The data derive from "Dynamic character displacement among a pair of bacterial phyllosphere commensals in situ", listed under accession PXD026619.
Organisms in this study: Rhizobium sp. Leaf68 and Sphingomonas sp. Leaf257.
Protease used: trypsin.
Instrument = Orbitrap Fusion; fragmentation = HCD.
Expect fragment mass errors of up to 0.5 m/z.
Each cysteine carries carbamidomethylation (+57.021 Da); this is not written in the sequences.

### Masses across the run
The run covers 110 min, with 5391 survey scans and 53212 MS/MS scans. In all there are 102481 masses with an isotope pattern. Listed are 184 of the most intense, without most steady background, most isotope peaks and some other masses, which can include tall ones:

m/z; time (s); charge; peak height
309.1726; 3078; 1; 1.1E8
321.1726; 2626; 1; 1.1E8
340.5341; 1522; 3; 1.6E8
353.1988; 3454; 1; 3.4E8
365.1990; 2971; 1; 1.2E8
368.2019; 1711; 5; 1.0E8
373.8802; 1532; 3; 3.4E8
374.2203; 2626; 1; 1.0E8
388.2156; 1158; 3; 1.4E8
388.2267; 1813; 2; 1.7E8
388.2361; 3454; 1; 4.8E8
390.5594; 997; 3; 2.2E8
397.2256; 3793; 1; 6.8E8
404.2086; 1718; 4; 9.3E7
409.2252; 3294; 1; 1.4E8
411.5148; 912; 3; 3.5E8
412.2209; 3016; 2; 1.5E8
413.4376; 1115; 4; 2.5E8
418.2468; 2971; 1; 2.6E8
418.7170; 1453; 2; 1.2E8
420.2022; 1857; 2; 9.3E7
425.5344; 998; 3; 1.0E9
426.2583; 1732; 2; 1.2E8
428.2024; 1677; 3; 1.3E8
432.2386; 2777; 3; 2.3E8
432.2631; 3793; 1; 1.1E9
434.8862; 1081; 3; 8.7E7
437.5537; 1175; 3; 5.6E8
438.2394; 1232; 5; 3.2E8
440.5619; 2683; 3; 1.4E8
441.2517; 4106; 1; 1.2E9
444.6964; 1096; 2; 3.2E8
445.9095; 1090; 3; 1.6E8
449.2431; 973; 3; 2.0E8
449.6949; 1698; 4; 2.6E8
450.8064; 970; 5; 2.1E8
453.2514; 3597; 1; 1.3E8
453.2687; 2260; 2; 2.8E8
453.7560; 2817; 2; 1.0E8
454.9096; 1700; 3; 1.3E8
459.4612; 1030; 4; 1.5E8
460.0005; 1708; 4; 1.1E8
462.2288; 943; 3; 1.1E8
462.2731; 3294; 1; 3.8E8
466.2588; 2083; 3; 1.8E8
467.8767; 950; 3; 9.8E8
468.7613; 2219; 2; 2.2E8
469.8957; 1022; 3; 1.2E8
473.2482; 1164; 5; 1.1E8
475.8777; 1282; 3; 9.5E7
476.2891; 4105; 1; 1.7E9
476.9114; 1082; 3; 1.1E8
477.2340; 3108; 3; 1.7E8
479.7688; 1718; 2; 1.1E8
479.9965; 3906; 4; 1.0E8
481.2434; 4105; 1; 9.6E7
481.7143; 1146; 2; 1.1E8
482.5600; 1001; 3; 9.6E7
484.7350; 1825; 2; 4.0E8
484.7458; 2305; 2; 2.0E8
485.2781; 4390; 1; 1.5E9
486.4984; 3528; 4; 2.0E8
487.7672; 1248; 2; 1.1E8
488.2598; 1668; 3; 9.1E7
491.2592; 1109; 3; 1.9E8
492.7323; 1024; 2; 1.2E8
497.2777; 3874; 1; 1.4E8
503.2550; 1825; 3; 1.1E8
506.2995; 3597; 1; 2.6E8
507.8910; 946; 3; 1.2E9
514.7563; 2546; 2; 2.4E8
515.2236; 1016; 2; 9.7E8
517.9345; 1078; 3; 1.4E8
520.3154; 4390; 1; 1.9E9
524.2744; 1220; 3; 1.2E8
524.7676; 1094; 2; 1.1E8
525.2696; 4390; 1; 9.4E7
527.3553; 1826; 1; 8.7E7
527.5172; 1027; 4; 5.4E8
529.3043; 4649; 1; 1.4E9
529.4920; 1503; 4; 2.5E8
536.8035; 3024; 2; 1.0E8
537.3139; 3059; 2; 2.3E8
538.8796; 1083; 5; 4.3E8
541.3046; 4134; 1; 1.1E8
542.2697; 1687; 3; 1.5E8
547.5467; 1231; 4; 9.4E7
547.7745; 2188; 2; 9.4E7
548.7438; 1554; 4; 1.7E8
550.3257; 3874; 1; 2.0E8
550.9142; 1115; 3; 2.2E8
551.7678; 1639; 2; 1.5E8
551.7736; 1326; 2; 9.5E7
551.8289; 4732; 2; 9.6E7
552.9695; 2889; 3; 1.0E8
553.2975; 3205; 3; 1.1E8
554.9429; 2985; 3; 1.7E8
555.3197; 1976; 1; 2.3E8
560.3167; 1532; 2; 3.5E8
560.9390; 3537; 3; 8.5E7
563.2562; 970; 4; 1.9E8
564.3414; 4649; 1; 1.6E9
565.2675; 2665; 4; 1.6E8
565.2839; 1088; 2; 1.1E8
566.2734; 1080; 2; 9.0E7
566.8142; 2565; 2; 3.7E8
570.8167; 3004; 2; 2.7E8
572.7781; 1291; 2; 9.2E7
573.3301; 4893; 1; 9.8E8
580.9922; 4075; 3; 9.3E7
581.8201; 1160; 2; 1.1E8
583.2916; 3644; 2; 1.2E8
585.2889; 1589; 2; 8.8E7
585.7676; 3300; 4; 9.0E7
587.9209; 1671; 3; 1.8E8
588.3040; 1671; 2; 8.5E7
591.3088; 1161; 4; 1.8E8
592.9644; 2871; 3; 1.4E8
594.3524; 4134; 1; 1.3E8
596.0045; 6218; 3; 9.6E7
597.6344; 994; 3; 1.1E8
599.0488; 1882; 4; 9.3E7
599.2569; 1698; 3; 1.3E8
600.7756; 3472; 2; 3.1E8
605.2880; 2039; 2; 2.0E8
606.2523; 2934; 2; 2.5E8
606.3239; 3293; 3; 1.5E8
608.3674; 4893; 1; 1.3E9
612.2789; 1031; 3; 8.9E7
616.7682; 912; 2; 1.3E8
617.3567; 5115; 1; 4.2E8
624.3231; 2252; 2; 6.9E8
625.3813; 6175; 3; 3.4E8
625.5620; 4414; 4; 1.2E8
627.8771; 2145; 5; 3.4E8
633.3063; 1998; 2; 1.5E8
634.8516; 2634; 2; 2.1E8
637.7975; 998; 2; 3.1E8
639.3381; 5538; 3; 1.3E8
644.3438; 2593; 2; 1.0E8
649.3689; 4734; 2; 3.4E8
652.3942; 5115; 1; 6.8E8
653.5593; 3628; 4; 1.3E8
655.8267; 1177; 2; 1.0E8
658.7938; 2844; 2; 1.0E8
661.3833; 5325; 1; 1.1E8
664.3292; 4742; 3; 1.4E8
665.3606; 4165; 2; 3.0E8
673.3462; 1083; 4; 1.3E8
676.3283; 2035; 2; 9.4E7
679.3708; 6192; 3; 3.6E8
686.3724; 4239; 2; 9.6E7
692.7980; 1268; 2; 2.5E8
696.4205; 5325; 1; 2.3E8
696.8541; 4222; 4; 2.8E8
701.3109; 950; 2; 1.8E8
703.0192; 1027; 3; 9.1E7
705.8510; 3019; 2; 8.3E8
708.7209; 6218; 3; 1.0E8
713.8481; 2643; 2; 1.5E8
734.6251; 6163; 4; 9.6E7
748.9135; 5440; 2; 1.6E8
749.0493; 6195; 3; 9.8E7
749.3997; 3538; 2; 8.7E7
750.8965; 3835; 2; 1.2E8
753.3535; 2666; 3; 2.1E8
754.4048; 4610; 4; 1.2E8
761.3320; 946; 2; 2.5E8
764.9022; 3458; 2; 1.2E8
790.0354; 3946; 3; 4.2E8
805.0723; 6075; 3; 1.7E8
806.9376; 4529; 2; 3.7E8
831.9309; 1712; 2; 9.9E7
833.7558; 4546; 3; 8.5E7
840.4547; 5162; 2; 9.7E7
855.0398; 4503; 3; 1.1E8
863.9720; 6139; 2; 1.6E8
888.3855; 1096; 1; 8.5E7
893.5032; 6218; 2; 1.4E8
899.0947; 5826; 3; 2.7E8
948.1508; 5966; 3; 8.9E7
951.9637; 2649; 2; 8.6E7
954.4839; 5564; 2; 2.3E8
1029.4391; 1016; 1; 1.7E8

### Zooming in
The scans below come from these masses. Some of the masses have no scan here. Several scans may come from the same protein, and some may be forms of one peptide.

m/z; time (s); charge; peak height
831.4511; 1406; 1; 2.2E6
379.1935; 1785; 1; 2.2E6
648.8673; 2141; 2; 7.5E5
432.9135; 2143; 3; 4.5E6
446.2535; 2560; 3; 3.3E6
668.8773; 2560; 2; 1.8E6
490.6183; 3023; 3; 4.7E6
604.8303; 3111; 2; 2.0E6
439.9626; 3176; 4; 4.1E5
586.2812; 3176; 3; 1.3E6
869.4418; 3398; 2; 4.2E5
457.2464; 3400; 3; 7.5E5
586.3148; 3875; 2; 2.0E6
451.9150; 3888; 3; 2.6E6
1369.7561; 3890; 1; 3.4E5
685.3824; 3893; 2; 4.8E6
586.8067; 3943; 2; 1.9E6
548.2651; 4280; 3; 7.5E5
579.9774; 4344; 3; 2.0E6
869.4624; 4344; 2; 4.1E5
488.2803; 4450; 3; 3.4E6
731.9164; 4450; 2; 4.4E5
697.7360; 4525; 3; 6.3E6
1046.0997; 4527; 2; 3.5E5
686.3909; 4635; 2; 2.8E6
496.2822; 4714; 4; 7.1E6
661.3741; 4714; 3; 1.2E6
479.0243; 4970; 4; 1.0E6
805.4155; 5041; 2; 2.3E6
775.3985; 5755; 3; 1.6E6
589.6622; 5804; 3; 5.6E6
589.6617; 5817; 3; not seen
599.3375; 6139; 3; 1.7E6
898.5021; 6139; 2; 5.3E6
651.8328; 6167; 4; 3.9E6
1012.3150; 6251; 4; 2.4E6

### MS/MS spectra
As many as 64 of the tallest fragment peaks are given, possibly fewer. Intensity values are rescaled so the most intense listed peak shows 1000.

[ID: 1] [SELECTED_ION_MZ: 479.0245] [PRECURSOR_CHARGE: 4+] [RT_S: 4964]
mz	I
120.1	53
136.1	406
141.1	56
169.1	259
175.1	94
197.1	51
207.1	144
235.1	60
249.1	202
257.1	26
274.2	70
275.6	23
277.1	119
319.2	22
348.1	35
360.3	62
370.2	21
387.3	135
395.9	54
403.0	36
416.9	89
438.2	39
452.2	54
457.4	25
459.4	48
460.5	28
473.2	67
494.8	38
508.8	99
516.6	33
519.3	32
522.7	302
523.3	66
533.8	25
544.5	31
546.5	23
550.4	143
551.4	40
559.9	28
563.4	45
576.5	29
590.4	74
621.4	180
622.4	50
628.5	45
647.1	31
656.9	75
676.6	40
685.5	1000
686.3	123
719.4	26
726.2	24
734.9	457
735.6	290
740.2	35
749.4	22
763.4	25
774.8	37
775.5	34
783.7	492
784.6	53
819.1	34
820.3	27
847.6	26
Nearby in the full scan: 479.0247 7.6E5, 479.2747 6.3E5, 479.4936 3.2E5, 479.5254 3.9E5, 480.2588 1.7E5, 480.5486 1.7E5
Assignment: IYAPVGGHRDLLAYLVR
Certainty: 99%
Matched peaks: 175.1 (y1); 274.2 (y2); 387.3 (y3); 550.4 (y4); 621.4 (y5); 847.6 (y7); 559.9 (y9 2+); 628.5 (y10 2+); 656.9 (y11 2+); 685.5 (y12 2+); 734.9 (y13 2+); 783.7 (y14 2+); 522.7 (y14 3+); 819.1 (y15 2+); 277.1 (b2); 348.1 (b3); 533.8 (b10 2+); 590.4 (b11 2+); 257.1 (y2-NH3); 370.2 (y3-NH3); 249.1 (a2); 136.1 (imm Y); 551.4 (y4 13C); 622.4 (y5 13C)

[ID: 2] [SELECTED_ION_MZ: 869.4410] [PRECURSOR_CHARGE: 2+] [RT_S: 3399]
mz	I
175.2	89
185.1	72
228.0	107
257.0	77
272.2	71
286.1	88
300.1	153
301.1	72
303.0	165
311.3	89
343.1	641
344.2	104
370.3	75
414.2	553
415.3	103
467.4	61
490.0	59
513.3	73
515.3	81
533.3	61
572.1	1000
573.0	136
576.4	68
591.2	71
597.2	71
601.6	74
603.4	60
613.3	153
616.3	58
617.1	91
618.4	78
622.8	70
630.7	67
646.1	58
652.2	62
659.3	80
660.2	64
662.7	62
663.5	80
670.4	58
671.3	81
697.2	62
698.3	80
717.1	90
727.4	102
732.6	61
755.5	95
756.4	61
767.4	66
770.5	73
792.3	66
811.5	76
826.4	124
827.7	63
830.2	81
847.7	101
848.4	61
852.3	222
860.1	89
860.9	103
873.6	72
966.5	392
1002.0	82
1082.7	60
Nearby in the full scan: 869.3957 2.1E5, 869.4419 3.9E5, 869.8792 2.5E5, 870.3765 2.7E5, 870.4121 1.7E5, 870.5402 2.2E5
Assignment: [Carbamyl]-AIDAVGSDPAAGHSISVK
Certainty: 40%
Not ruled out: something else (60%)
Matched peaks: 533.3 (y5); 670.4 (y6); 727.4 (y7); 966.5 (y10); 613.3 (y13 2+); 698.3 (y15 2+); 228.0 (b2); 343.1 (b3); 414.2 (b4); 513.3 (b5); 515.3 (y5-H2O); 415.3 (b4 13C)

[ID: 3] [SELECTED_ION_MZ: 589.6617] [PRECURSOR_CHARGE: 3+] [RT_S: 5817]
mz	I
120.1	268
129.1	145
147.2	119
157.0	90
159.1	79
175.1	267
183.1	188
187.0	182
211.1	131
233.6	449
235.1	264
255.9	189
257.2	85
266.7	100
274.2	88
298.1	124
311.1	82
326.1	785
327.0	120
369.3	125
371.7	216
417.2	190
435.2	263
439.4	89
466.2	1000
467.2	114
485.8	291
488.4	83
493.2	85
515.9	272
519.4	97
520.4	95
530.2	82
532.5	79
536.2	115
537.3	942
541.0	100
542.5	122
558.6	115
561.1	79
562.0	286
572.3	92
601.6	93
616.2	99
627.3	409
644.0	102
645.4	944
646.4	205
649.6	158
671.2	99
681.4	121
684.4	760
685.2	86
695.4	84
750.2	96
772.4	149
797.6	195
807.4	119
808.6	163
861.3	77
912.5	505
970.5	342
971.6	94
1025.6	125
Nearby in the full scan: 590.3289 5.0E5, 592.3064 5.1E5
Assignment: HPSIPLPIDLFAPGHR
Certainty: 99%
Matched peaks: 175.1 (y1); 369.3 (y3); 466.2 (y4); 233.6 (y4 2+); 537.3 (y5); 684.4 (y6); 797.6 (y7); 912.5 (y8); 1025.6 (y9); 562.0 (y10 2+); 235.1 (b2); 435.2 (b4); 266.7 (b5 2+); 645.4 (b6); 371.7 (b7 2+); 970.5 (b9); 485.8 (b9 2+); 542.5 (b10 2+); 417.2 (b4-H2O); 627.3 (b6-H2O); 120.1 (imm F); 467.2 (y4 13C); 646.4 (b6 13C); 685.2 (y6 13C); 971.6 (b9 13C)

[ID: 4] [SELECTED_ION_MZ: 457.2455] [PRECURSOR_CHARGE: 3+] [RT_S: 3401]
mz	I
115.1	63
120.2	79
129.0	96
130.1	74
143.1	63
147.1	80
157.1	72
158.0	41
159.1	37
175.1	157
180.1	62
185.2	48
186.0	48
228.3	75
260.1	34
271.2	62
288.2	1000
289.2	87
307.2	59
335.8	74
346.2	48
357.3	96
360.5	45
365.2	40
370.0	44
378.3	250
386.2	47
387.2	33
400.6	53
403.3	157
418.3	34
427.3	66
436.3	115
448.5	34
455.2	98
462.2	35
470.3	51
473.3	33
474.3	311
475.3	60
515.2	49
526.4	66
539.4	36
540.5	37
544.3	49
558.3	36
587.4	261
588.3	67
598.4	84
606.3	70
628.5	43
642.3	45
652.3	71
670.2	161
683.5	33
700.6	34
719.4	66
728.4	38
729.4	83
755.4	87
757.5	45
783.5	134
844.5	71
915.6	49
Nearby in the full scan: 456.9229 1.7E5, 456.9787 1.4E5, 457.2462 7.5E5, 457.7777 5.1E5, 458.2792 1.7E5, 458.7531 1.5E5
Assignment: IM[Oxidation]GHASGLLADLR
Certainty: 99%
Matched peaks: 175.1 (y1); 288.2 (y2); 403.3 (y3); 474.3 (y4); 587.4 (y5); 700.6 (y6); 757.5 (y7); 844.5 (y8); 915.6 (y9); 455.2 (b4); 307.2 (b6 2+); 670.2 (b7); 335.8 (b7 2+); 783.5 (b8); 598.4 (b12 2+); 271.2 (y2-NH3); 386.2 (y3-NH3); 652.3 (b7-H2O); 755.4 (a8); 588.3 (y5 13C)

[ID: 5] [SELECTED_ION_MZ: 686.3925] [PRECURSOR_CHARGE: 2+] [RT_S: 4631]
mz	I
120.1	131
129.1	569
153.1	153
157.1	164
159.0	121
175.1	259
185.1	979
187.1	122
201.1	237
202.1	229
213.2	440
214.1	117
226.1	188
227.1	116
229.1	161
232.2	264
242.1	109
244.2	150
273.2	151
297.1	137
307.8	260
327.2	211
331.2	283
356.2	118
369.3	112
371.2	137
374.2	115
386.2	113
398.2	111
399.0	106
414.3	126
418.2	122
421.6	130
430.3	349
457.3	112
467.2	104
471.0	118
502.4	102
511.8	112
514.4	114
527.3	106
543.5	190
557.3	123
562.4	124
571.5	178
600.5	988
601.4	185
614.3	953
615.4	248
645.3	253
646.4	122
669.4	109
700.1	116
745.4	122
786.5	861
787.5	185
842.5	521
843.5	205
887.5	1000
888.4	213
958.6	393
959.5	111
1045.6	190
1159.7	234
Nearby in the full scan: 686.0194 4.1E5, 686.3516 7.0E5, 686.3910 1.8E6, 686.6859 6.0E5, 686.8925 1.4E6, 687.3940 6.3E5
Assignment: LVNSATWGLVVGR
Certainty: 99%
Matched peaks: 175.1 (y1); 232.2 (y2); 331.2 (y3); 430.3 (y4); 543.5 (y5); 600.5 (y6); 786.5 (y7); 887.5 (y8); 958.6 (y9); 1045.6 (y10); 1159.7 (y11); 213.2 (b2); 327.2 (b3); 414.3 (b4); 467.2 (b5-H2O); 185.1 (a2); 386.2 (a4); 457.3 (a5); 159.0 (imm W); 601.4 (y6 13C); 787.5 (y7 13C); 888.4 (y8 13C); 959.5 (y9 13C)

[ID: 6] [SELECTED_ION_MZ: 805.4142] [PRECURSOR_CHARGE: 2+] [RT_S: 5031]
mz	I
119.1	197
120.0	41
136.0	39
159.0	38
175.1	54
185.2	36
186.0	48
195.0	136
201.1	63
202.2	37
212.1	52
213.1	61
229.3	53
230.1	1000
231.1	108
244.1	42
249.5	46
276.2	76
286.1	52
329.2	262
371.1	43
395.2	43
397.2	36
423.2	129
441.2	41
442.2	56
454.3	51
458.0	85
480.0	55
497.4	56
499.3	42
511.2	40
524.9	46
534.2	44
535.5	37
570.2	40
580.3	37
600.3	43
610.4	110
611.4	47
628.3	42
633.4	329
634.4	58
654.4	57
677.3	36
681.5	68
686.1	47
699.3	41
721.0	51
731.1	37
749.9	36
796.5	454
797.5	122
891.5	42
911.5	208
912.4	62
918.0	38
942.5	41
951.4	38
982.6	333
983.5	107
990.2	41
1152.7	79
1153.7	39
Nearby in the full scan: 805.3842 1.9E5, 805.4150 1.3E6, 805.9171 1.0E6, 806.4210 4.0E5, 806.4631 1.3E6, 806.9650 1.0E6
Assignment: TQVEGLADYPLFTR
Certainty: 99%
Matched peaks: 175.1 (y1); 276.2 (y2); 423.2 (y3); 633.4 (y5); 911.5 (y7); 982.6 (y8); 1152.7 (y10); 230.1 (b2); 329.2 (b3); 628.3 (b6); 699.3 (b7); 212.1 (b2-H2O); 213.1 (b2-NH3); 441.2 (b4-NH3); 610.4 (b6-H2O); 681.5 (b7-H2O); 600.3 (a6); 136.0 (imm Y); 634.4 (y5 13C); 912.4 (y7 13C); 983.5 (y8 13C); 1153.7 (y10 13C)

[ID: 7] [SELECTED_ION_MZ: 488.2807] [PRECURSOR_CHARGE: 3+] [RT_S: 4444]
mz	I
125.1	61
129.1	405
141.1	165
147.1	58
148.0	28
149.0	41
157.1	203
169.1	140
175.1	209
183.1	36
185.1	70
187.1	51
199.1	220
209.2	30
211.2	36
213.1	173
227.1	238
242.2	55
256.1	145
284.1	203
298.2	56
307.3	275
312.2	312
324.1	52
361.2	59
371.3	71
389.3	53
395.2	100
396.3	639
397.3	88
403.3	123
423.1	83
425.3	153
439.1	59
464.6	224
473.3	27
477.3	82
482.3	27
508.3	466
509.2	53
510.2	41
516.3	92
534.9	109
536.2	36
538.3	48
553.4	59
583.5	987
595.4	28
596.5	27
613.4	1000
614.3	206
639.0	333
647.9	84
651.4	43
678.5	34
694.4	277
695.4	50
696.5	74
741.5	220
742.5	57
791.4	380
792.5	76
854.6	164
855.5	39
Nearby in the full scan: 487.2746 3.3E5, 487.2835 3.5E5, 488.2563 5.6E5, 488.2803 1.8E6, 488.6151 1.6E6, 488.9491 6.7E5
Assignment: APEPDVLKPLLDR
Certainty: 99%
Matched peaks: 175.1 (y1); 403.3 (y3); 516.3 (y4); 613.4 (y5); 307.3 (y5 2+); 741.5 (y6); 371.3 (y6 2+); 854.6 (y7); 477.3 (y8 2+); 534.9 (y9 2+); 583.5 (y10 2+); 647.9 (y11 2+); 696.5 (y12 2+); 464.6 (y12 3+); 169.1 (b2); 298.2 (b3); 395.2 (b4); 157.1 (y1-H2O); 595.4 (y5-H2O); 639.0 (y11-H2O 2+); 141.1 (a2); 614.3 (y5 13C); 742.5 (y6 13C); 855.5 (y7 13C)

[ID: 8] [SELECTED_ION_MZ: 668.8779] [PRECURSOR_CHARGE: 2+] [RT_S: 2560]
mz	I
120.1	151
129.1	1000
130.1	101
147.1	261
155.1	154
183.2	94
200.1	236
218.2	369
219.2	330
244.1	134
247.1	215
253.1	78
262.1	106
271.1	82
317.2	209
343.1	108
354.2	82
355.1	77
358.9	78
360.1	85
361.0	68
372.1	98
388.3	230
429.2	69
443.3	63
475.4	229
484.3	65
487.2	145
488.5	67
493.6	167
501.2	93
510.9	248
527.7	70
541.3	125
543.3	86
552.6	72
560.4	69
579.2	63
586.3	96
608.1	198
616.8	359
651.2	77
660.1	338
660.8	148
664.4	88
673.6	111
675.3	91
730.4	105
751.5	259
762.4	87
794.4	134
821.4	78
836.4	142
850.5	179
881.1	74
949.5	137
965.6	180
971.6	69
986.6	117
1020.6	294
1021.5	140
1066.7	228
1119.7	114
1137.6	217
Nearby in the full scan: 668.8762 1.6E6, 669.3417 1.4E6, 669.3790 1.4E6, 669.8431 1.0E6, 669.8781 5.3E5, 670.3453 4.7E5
Assignment: KAATDVSYLAVAK
Certainty: 99%
Matched peaks: 147.1 (y1); 218.2 (y2); 317.2 (y3); 388.3 (y4); 501.2 (y5); 664.4 (y6); 751.5 (y7); 850.5 (y8); 965.6 (y9); 1066.7 (y10); 1137.6 (y11); 200.1 (b2); 271.1 (b3); 487.2 (b5); 586.3 (b6); 836.4 (b8); 949.5 (b9); 1020.6 (b10); 510.9 (b10 2+); 1119.7 (b11); 129.1 (y1-H2O); 484.3 (y5-NH3); 183.2 (b2-NH3); 253.1 (b3-H2O); 354.2 (b4-H2O); 660.1 (p-H2O 2+); 1021.5 (b10 13C)

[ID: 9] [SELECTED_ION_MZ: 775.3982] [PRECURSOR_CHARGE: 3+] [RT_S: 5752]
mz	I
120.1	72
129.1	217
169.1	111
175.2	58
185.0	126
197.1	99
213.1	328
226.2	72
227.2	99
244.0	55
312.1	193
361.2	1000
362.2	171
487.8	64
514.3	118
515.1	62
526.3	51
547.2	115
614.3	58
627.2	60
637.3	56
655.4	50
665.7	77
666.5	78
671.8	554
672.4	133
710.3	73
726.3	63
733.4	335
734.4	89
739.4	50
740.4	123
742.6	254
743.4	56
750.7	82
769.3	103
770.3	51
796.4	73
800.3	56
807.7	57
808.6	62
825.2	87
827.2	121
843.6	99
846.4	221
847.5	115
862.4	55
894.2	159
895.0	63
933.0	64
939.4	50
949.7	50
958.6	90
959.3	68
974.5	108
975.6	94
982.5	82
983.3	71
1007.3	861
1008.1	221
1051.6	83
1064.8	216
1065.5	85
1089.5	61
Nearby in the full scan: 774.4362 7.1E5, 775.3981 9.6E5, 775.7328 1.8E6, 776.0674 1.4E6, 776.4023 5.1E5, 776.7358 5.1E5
Assignment: VPDPETADLLIADKLGEADWR
Certainty: 99%
Matched peaks: 175.2 (y1); 361.2 (y2); 547.2 (y4); 733.4 (y6); 846.4 (y7); 974.5 (y8); 487.8 (y8 2+); 1089.5 (y9); 637.3 (y11 2+); 750.7 (y13 2+); 843.6 (y15 2+); 894.2 (y16 2+); 958.6 (y17 2+); 1007.3 (y18 2+); 671.8 (y18 3+); 1064.8 (y19 2+); 742.6 (y20 3+); 197.1 (b2); 312.1 (b3); 710.3 (b7); 1051.6 (b10); 526.3 (b10 2+); 796.4 (b15 2+); 982.5 (b19 2+); 169.1 (a2); 825.2 (b16 2+ or b8); 362.2 (y2 13C); 734.4 (y6 13C); 847.5 (y7 13C)

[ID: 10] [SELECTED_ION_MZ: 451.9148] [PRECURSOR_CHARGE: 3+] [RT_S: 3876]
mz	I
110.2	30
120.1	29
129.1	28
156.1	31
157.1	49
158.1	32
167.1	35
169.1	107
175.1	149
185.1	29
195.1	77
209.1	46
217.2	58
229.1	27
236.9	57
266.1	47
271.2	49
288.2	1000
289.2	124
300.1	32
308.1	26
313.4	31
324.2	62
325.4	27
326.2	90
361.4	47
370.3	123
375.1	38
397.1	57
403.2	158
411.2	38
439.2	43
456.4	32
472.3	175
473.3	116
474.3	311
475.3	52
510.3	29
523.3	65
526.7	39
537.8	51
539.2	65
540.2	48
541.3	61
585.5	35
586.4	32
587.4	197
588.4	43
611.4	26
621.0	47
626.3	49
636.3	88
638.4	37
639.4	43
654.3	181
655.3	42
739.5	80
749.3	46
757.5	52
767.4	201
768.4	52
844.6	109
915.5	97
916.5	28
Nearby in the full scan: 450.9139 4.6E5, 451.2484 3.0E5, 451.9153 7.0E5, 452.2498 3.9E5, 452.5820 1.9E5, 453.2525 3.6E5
Compared with scan 4, this peptide measures about 15.99 Da lighter. The peaks in common include scan 4's y1, y2, y3, y4, y5, y7, y8 and y9. Shifted by that mass: scan 4's b4 to 439.2, b7 to 654.3, b8 to 767.4.
Assignment: IMGHASGLLADLR
Certainty: 99%
Matched peaks: 175.1 (y1); 288.2 (y2); 403.2 (y3); 474.3 (y4); 587.4 (y5); 757.5 (y7); 844.6 (y8); 915.5 (y9); 621.0 (y12 2+); 439.2 (b4); 510.3 (b5); 654.3 (b7); 767.4 (b8); 157.1 (y1-H2O); 271.2 (y2-NH3); 370.3 (y7-H2O 2+); 636.3 (b7-H2O); 749.3 (b8-H2O); 217.2 (a2); 110.2 (imm H); 475.3 (y4 13C); 588.4 (y5 13C); 655.3 (b7 13C); 768.4 (b8 13C); 916.5 (y9 13C)

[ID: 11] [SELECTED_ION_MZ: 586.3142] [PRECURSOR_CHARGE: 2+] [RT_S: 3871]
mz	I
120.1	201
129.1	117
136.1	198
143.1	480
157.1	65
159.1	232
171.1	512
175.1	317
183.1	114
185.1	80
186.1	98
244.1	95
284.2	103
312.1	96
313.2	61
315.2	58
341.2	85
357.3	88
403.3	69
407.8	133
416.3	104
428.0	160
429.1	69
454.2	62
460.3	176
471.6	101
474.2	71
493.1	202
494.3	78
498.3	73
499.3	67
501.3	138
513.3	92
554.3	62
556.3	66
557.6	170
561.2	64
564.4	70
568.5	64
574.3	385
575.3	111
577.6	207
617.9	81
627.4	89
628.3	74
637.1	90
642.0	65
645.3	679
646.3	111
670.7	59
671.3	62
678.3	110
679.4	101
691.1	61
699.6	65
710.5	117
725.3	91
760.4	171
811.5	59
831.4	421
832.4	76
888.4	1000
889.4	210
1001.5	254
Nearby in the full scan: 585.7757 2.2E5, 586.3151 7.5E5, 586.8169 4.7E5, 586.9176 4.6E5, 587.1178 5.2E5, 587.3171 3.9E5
Assignment: AVIGWANGLDR
Certainty: 99%
Matched peaks: 175.1 (y1); 403.3 (y3); 460.3 (y4); 574.3 (y5); 645.3 (y6); 831.4 (y7); 416.3 (y7 2+); 888.4 (y8); 1001.5 (y9); 501.3 (y9 2+); 171.1 (b2); 284.2 (b3); 341.2 (b4); 157.1 (y1-H2O); 556.3 (y5-H2O); 627.4 (y6-H2O); 143.1 (a2); 577.6 (p-H2O 2+); 159.1 (imm W); 575.3 (y5 13C); 646.3 (y6 13C); 832.4 (y7 13C); 889.4 (y8 13C)

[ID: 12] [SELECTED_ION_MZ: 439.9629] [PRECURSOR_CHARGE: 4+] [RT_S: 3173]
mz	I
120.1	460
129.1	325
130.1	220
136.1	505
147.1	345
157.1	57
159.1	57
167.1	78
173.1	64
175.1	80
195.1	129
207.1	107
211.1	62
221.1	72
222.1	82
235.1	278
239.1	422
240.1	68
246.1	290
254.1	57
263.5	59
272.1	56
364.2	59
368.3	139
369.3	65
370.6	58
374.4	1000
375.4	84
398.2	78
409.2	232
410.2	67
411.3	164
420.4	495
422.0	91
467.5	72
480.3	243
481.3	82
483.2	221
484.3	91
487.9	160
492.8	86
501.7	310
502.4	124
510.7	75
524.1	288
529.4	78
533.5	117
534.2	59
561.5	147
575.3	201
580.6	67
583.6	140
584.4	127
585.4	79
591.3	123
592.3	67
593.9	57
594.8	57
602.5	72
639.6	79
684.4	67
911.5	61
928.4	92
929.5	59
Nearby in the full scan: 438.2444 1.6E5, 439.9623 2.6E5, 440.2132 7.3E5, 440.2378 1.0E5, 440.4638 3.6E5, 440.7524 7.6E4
Assignment: THEDAERYFQAYVK
Certainty: 99%
Matched peaks: 147.1 (y1); 246.1 (y2); 409.2 (y3); 480.3 (y4); 602.5 (y9 2+); 239.1 (b2); 368.3 (b3); 483.2 (b4); 420.4 (b7 2+); 501.7 (b8 2+); 575.3 (b9 2+); 129.1 (y1-H2O); 591.3 (y5-NH3); 221.1 (b2-H2O); 411.3 (b7-H2O 2+); 492.8 (b8-H2O 2+); 211.1 (a2); 120.1 (imm F); 136.1 (imm Y); 410.2 (y3 13C); 481.3 (y4 13C); 484.3 (b4 13C)

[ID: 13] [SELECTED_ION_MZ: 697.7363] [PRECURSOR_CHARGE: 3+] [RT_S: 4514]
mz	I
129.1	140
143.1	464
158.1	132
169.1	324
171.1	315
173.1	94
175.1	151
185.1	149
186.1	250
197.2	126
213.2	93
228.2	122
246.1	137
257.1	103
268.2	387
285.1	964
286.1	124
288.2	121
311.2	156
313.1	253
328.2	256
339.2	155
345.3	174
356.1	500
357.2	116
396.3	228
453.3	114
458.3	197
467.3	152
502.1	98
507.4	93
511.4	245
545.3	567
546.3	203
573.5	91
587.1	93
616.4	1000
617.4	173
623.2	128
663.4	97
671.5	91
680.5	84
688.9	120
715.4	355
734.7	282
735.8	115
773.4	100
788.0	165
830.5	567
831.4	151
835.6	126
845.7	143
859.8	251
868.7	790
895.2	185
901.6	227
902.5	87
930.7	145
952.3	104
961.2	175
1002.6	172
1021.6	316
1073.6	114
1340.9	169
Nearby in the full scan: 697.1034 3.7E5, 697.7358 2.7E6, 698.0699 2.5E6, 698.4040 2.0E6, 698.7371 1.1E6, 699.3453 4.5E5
Assignment: AVNAPAVKPVAATADVASLVAR
Certainty: 99%
Matched peaks: 175.1 (y1); 246.1 (y2); 345.3 (y3); 173.1 (y3 2+); 458.3 (y4); 545.3 (y5); 616.4 (y6); 715.4 (y7); 830.5 (y8); 901.6 (y9); 1002.6 (y10); 1073.6 (y11); 1340.9 (y14); 868.7 (y18 2+); 961.2 (y20 2+); 171.1 (b2); 285.1 (b3); 356.1 (b4); 453.3 (b5); 688.9 (b15 2+); 158.1 (y1-NH3); 228.2 (y2-H2O); 895.2 (y19-H2O 2+); 268.2 (b3-NH3); 339.2 (b4-NH3); 587.1 (b13-H2O 2+); 143.1 (a2); 257.1 (a3); 328.2 (y3-NH3 or a4); 357.2 (b4 13C); 546.3 (y5 13C); 617.4 (y6 13C); 831.4 (y8 13C); 902.5 (y9 13C)

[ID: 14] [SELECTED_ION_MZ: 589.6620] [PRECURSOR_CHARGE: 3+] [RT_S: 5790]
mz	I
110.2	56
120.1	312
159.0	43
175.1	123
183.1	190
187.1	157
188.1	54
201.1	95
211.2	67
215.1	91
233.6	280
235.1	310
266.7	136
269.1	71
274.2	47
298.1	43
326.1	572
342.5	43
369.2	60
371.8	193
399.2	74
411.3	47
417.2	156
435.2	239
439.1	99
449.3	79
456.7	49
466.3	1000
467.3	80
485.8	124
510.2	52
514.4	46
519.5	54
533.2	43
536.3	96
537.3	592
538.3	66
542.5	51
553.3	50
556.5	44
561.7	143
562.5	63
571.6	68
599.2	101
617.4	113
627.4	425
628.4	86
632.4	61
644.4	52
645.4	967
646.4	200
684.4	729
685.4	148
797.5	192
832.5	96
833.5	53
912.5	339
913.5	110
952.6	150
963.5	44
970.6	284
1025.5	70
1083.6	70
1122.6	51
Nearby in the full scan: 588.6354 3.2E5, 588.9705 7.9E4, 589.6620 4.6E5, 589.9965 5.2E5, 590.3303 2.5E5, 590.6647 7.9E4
Same precursor as scan 3 and at about the same time. Shared peaks include scan 3's y4, y4 2+, y5, y6, y7, y8, y9 and y10 2+.
Assignment: HPSIPLPIDLFAPGHR
Certainty: 99%
Matched peaks: 175.1 (y1); 369.2 (y3); 466.3 (y4); 233.6 (y4 2+); 537.3 (y5); 269.1 (y5 2+); 684.4 (y6); 797.5 (y7); 399.2 (y7 2+); 912.5 (y8); 456.7 (y8 2+); 1025.5 (y9); 1122.6 (y10); 561.7 (y10 2+); 235.1 (b2); 435.2 (b4); 266.7 (b5 2+); 645.4 (b6); 371.8 (b7 2+); 970.6 (b9); 485.8 (b9 2+); 1083.6 (b10); 542.5 (b10 2+); 449.3 (y4-NH3); 417.2 (b4-H2O); 514.4 (b5-H2O); 627.4 (b6-H2O); 952.6 (b9-H2O); 617.4 (a6); 120.1 (imm F); 467.3 (y4 13C); 538.3 (y5 13C); 628.4 (b6-H2O 13C); 646.4 (b6 13C); 685.4 (y6 13C); 913.5 (y8 13C)

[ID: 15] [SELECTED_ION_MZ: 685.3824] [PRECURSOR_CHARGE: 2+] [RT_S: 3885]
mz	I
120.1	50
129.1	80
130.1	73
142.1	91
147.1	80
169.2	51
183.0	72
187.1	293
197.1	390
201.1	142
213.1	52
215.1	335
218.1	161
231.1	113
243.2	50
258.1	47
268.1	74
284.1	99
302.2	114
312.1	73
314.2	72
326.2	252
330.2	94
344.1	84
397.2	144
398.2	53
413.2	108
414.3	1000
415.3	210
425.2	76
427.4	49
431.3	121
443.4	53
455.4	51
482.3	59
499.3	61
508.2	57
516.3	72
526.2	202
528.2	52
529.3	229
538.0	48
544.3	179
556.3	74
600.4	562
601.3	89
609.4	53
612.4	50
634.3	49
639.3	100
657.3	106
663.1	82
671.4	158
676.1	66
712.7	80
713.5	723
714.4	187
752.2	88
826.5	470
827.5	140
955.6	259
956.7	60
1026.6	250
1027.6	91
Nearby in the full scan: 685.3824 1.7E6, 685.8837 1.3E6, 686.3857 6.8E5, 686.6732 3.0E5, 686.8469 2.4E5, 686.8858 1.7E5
Assignment: LTEAEILADPVAK
Certainty: 99%
Matched peaks: 147.1 (y1); 218.1 (y2); 414.3 (y4); 529.3 (y5); 600.4 (y6); 713.5 (y7); 826.5 (y8); 955.6 (y9); 1026.6 (y10); 215.1 (b2); 344.1 (b3); 415.3 (b4); 544.3 (b5); 657.3 (b6); 129.1 (y1-H2O); 201.1 (y2-NH3); 197.1 (b2-H2O); 326.2 (b3-H2O); 397.2 (b4-H2O); 639.3 (b6-H2O); 187.1 (a2); 516.3 (a5); 601.3 (y6 13C); 714.4 (y7 13C); 827.5 (y8 13C); 1027.6 (y10 13C)

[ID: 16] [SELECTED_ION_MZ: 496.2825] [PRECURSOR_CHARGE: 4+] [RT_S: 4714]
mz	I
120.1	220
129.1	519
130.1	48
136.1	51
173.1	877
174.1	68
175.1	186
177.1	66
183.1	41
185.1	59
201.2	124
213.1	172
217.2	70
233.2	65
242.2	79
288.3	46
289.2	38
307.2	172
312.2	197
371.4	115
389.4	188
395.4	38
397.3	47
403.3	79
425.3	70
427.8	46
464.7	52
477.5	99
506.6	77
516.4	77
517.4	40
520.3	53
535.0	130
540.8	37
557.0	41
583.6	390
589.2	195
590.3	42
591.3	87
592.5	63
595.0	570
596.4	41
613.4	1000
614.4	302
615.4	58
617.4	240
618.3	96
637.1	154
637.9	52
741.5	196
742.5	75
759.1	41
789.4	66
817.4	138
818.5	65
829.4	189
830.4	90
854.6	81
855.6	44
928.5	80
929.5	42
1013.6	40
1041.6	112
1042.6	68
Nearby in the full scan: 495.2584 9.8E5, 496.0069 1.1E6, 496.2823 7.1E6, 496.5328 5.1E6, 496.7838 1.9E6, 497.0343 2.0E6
Compared with scan 7, this peptide measures about 519.28 Da heavier. Shared peaks include that scan's y5, y5 2+, y6, y6 2+, y7, y8 2+, y9 2+ and y10 2+. Shifted by that mass: scan 7's b3 to 817.4 (b7 here).
Assignment: SLYRAPEPDVLKPLLDR
Certainty: 99%
Matched peaks: 175.1 (y1); 403.3 (y3); 516.4 (y4); 613.4 (y5); 307.2 (y5 2+); 741.5 (y6); 371.4 (y6 2+); 854.6 (y7); 427.8 (y7 2+); 477.5 (y8 2+); 535.0 (y9 2+); 583.6 (y10 2+); 389.4 (y10 3+); 595.0 (y15 3+); 201.2 (b2); 520.3 (b4); 591.3 (b5); 817.4 (b7); 596.4 (y5-NH3); 183.1 (b2-H2O); 173.1 (a2); 789.4 (a7); 136.1 (imm Y); 614.4 (y5 13C); 742.5 (y6 13C); 818.5 (b7 13C); 855.6 (y7 13C)

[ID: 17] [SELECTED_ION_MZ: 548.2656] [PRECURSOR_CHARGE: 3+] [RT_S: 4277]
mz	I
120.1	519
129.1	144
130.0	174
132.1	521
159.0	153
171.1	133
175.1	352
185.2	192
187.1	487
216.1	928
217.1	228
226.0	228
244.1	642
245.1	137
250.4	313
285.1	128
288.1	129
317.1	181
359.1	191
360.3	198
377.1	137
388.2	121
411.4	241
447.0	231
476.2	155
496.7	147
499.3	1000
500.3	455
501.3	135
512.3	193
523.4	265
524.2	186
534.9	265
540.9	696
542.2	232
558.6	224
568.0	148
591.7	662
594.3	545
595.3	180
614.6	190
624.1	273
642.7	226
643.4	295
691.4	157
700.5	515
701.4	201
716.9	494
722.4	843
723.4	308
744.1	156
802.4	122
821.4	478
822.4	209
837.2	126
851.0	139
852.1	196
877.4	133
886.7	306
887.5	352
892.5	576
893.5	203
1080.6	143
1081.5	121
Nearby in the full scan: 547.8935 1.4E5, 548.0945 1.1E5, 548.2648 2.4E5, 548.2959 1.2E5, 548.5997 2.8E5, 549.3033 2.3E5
Assignment: GWDGFGMAVQAYGKR
Certainty: 99%
Matched peaks: 175.1 (y1); 360.3 (y3); 523.4 (y4); 594.3 (y5); 722.4 (y6); 821.4 (y7); 411.4 (y7 2+); 892.5 (y8); 447.0 (y8 2+); 512.3 (y9 2+); 1080.6 (y10); 540.9 (y10 2+); 614.6 (y11 2+); 700.5 (y13 2+); 244.1 (b2); 359.1 (b3); 226.0 (b2-H2O); 216.1 (a2); 388.2 (a4); 642.7 (b12 2+ or y12 2+); 120.1 (imm F); 159.0 (imm W); 595.3 (y5 13C); 723.4 (y6 13C); 893.5 (y8 13C); 1081.5 (y10 13C)

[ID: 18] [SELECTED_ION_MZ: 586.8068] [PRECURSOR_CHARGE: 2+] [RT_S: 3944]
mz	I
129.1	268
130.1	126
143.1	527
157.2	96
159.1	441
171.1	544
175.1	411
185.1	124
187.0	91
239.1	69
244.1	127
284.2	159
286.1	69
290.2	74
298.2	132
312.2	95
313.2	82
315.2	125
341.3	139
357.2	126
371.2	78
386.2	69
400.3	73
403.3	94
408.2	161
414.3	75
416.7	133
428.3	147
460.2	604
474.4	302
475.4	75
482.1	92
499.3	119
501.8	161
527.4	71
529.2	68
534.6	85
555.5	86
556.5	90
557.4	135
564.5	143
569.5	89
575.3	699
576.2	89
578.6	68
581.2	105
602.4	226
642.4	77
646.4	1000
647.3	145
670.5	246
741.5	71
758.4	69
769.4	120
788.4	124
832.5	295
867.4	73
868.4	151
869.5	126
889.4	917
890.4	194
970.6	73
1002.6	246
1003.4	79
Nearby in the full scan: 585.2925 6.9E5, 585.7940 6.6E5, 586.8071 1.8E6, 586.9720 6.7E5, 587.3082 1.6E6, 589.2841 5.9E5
Against scan 11, this peptide measures about 0.99 Da heavier. Shared peaks include scan 11's b2, b3, b4, y1, y3, y4 and y7 2+.
Assignment: AVIGWAN[Deamidated]GLDR
Certainty: 99%
Matched peaks: 175.1 (y1); 290.2 (y2); 403.3 (y3); 460.2 (y4); 575.3 (y5); 646.4 (y6); 832.5 (y7); 416.7 (y7 2+); 889.4 (y8); 1002.6 (y9); 501.8 (y9 2+); 171.1 (b2); 284.2 (b3); 341.3 (b4); 527.4 (b5); 157.2 (y1-H2O); 386.2 (y3-NH3); 143.1 (a2); 970.6 (a10); 159.1 (imm W); 576.2 (y5 13C); 647.3 (y6 13C); 890.4 (y8 13C); 1003.4 (y9 13C)

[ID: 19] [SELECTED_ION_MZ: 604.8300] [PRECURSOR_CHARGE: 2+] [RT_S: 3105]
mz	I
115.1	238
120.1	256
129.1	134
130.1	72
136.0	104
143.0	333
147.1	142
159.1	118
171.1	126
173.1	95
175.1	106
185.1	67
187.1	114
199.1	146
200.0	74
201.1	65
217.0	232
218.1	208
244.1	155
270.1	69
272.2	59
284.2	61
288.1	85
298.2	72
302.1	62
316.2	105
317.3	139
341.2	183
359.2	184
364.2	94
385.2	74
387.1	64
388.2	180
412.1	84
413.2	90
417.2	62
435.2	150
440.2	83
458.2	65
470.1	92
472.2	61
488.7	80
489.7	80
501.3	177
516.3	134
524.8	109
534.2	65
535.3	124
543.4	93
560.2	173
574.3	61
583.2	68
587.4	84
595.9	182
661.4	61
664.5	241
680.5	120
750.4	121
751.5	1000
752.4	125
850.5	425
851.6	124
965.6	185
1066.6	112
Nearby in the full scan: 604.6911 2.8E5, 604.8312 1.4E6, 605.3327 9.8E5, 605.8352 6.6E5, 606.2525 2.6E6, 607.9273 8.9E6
Against scan 8, the neutral mass is about 128.10 Da lighter. The peaks in common include that scan's y3, y4, y5, y6, y7, y8, y9 and y10. Moved by the same mass: that scan's b3 to 143.0 (b2 here), b5 to 359.2 (b4 here), b6 to 458.2 (b5 here).
Assignment: AATDVSYLAVAK
Certainty: 99%
Matched peaks: 147.1 (y1); 218.1 (y2); 317.3 (y3); 388.2 (y4); 501.3 (y5); 664.5 (y6); 751.5 (y7); 850.5 (y8); 965.6 (y9); 1066.6 (y10); 143.0 (b2); 244.1 (b3); 359.2 (b4); 458.2 (b5); 129.1 (y1-H2O); 341.2 (b4-H2O); 440.2 (b5-H2O); 115.1 (a2); 595.9 (p-H2O 2+); 136.0 (imm Y); 752.4 (y7 13C); 851.6 (y8 13C)

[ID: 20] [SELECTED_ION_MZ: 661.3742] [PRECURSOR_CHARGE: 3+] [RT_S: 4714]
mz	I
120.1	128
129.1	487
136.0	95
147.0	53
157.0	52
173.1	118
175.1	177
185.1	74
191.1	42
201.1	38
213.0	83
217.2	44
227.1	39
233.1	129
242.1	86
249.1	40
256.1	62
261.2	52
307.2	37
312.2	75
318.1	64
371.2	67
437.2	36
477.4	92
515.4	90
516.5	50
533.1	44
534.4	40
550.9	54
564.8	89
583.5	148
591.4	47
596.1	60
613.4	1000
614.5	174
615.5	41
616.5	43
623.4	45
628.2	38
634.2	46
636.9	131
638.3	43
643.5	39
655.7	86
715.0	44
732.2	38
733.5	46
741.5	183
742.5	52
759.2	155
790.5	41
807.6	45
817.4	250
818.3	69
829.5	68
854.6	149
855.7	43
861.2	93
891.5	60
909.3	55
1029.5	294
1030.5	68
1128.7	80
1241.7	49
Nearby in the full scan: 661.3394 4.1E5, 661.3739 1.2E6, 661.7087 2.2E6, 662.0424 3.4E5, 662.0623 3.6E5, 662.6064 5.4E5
The same neutral mass as scan 16, in a different charge state and at about the same time. Recurring here: that scan's b7, y1, y5, y5 2+, y6, y7, y8 2+ and y10 2+.
Assignment: SLYRAPEPDVLKPLLDR
Certainty: 99%
Matched peaks: 175.1 (y1); 613.4 (y5); 307.2 (y5 2+); 741.5 (y6); 854.6 (y7); 477.4 (y8 2+); 583.5 (y10 2+); 732.2 (y13 2+); 891.5 (y15 2+); 201.1 (b2); 591.4 (b5); 817.4 (b7); 1029.5 (b9); 515.4 (b9 2+); 1128.7 (b10); 564.8 (b10 2+); 1241.7 (b11); 790.5 (b14 2+); 173.1 (a2); 655.7 (p-H2O 3+); 136.0 (imm Y); 614.5 (y5 13C); 742.5 (y6 13C); 818.3 (b7 13C); 855.7 (y7 13C); 1030.5 (b9 13C)

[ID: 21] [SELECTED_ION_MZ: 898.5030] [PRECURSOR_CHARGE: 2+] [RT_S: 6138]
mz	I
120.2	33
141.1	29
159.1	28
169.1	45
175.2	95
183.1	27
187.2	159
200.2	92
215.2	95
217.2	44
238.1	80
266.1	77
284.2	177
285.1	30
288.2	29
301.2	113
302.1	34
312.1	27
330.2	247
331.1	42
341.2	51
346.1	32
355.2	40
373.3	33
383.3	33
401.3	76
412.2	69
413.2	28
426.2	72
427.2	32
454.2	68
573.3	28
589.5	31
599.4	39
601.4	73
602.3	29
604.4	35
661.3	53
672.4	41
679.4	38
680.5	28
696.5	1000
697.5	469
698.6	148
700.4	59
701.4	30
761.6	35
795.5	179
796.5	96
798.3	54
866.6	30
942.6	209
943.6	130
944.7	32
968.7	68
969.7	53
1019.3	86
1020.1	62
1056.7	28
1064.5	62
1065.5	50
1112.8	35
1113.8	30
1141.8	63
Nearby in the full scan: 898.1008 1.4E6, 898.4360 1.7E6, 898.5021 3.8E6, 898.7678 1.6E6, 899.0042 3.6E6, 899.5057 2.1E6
Assignment: TLDAPADGLFVPPTLIR
Certainty: 99%
Matched peaks: 175.2 (y1); 288.2 (y2); 599.4 (y5); 696.5 (y6); 795.5 (y7); 942.6 (y8); 1112.8 (y10); 215.2 (b2); 330.2 (b3); 679.4 (y6-NH3); 312.1 (b3-H2O); 383.3 (b4-H2O); 187.2 (a2); 373.3 (a4); 120.2 (imm F); 697.5 (y6 13C); 796.5 (y7 13C); 943.6 (y8 13C); 1113.8 (y10 13C)

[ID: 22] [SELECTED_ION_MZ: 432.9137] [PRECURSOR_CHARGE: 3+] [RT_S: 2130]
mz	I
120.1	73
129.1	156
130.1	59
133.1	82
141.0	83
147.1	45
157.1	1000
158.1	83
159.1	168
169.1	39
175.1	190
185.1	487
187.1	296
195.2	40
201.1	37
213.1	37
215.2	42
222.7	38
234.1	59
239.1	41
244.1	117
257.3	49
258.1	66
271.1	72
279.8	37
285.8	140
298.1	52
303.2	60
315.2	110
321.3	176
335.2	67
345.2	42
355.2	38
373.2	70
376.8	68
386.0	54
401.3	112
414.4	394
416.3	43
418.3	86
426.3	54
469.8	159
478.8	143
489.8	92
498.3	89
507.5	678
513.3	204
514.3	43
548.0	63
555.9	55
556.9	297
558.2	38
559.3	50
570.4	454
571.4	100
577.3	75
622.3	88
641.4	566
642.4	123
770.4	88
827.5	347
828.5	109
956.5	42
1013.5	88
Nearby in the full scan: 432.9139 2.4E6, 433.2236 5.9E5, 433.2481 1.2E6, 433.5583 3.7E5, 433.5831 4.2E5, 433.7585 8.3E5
Assignment: ALVGEGEAGPLKR
Certainty: 99%
Matched peaks: 175.1 (y1); 303.2 (y2); 416.3 (y3); 513.3 (y4); 257.3 (y4 2+); 570.4 (y5); 285.8 (y5 2+); 641.4 (y6); 321.3 (y6 2+); 770.4 (y7); 386.0 (y7 2+); 827.5 (y8); 414.4 (y8 2+); 956.5 (y9); 478.8 (y9 2+); 1013.5 (y10); 507.5 (y10 2+); 556.9 (y11 2+); 185.1 (b2); 469.8 (y9-H2O 2+); 355.2 (b8-H2O 2+); 157.1 (a2 or y1-H2O); 514.3 (y4 13C); 571.4 (y5 13C); 642.4 (y6 13C); 828.5 (y8 13C)

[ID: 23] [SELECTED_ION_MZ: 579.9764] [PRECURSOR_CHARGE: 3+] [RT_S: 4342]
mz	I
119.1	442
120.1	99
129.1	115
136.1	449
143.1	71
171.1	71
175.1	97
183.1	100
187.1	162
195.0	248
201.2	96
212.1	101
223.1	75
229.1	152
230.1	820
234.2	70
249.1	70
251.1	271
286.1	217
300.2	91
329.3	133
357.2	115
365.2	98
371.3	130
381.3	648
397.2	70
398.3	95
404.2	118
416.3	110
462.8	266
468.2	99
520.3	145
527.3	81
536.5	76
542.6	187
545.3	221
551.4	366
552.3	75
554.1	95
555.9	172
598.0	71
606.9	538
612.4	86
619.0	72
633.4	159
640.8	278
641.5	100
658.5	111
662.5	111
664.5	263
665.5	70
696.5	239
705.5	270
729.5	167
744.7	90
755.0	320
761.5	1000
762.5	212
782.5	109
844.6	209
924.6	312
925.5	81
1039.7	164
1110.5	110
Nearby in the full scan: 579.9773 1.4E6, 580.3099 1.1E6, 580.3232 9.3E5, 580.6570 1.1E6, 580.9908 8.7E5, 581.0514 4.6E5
Compared with scan 6, this peptide measures about 128.09 Da heavier. Shared peaks include that scan's b2 and b3. Shifted by that mass: that scan's y2 to 404.2 (y3 here), y3 to 551.4 (y4 here), y5 to 761.5 (y6 here), y7 to 1039.7 (y8 here), y8 to 1110.5 (y9 here).
Assignment: TQVEGLADYPLFTRK
Certainty: 99%
Matched peaks: 404.2 (y3); 551.4 (y4); 664.5 (y5); 761.5 (y6); 381.3 (y6 2+); 924.6 (y7); 462.8 (y7 2+); 1039.7 (y8); 520.3 (y8 2+); 1110.5 (y9); 555.9 (y9 2+); 612.4 (y10 2+); 640.8 (y11 2+); 705.5 (y12 2+); 755.0 (y13 2+); 230.1 (b2); 329.3 (b3); 696.5 (y12-H2O 2+); 212.1 (b2-H2O); 120.1 (imm F); 136.1 (imm Y); 552.3 (y4 13C); 665.5 (y5 13C); 762.5 (y6 13C); 925.5 (y7 13C)

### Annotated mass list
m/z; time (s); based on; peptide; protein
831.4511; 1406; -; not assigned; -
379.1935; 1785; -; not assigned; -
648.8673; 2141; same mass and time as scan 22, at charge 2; ALVGEGEAGPLKR; Bifunctional protein PutA (A0ABU5LTV6)
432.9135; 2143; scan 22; ALVGEGEAGPLKR; Bifunctional protein PutA (A0ABU5LTV6)
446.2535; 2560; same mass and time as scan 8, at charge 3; KAATDVSYLAVAK; Bifunctional protein PutA (A0ABU5LTV6)
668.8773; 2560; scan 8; KAATDVSYLAVAK; Bifunctional protein PutA (A0ABU5LTV6)
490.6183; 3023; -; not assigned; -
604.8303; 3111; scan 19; AATDVSYLAVAK; Bifunctional protein PutA (A0ABU5LTV6)
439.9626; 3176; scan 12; THEDAERYFQAYVK; a variant or close relative of Bifunctional protein PutA (A0ABU5LTV6)
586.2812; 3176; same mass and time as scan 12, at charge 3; THEDAERYFQAYVK; a variant or close relative of Bifunctional protein PutA (A0ABU5LTV6)
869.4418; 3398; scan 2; [Carbamyl]-AIDAVGSDPAAGHSISVK (only a guess); Bifunctional protein PutA (A0ABU5LTV6), if the peptide is right
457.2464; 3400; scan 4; IM[Oxidation]GHASGLLADLR; Bifunctional protein PutA (A0ABU5LTV6)
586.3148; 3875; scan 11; AVIGWANGLDR; Bifunctional protein PutA (A0ABU5LTV6)
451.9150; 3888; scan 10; IMGHASGLLADLR; Bifunctional protein PutA (A0ABU5LTV6)
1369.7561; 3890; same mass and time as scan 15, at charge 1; LTEAEILADPVAK; Bifunctional protein PutA (A0ABU5LTV6)
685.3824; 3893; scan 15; LTEAEILADPVAK; Bifunctional protein PutA (A0ABU5LTV6)
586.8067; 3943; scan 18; AVIGWAN[Deamidated]GLDR; Bifunctional protein PutA (A0ABU5LTV6)
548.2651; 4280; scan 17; GWDGFGMAVQAYGKR; Bifunctional protein PutA (A0ABU5LTV6)
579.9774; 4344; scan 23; TQVEGLADYPLFTRK; Bifunctional protein PutA (A0ABU5LTV6)
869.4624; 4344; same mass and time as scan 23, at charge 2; TQVEGLADYPLFTRK; Bifunctional protein PutA (A0ABU5LTV6)
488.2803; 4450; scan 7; APEPDVLKPLLDR; Bifunctional protein PutA (A0ABU5LTV6)
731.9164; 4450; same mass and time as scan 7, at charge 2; APEPDVLKPLLDR; Bifunctional protein PutA (A0ABU5LTV6)
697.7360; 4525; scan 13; AVNAPAVKPVAATADVASLVAR; a variant or close relative of Bifunctional protein PutA (A0ABU5LTV6)
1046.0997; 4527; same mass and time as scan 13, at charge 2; AVNAPAVKPVAATADVASLVAR; a variant or close relative of Bifunctional protein PutA (A0ABU5LTV6)
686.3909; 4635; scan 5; LVNSATWGLVVGR; Bifunctional protein PutA (A0ABU5LTV6)
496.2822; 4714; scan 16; SLYRAPEPDVLKPLLDR; Bifunctional protein PutA (A0ABU5LTV6)
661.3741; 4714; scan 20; SLYRAPEPDVLKPLLDR; Bifunctional protein PutA (A0ABU5LTV6)
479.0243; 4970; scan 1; IYAPVGGHRDLLAYLVR; Bifunctional protein PutA (A0ABU5LTV6)
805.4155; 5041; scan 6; TQVEGLADYPLFTR; Bifunctional protein PutA (A0ABU5LTV6)
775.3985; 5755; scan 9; VPDPETADLLIADKLGEADWR; Bifunctional protein PutA (A0ABU5LTV6)
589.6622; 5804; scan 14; HPSIPLPIDLFAPGHR; Bifunctional protein PutA (A0ABU5LTV6)
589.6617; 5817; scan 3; HPSIPLPIDLFAPGHR; Bifunctional protein PutA (A0ABU5LTV6)
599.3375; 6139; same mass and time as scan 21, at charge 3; TLDAPADGLFVPPTLIR; a variant or close relative of Bifunctional protein PutA (A0ABU5LTV6)
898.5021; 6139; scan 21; TLDAPADGLFVPPTLIR; a variant or close relative of Bifunctional protein PutA (A0ABU5LTV6)
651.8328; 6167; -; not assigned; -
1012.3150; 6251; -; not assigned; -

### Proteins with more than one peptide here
- Scans 1, 3, 4, 5, 6, 7, 8, 9, 10, 11, 12, 13, 14, 15, 16, 17, 18, 19, 20, 21, 22 and 23: 18 peptides of Bifunctional protein PutA (N4G62_15155, A0ABU5LTV6, Sphingomonas sanguinis) or of its close relatives. Scan 2 may belong here too.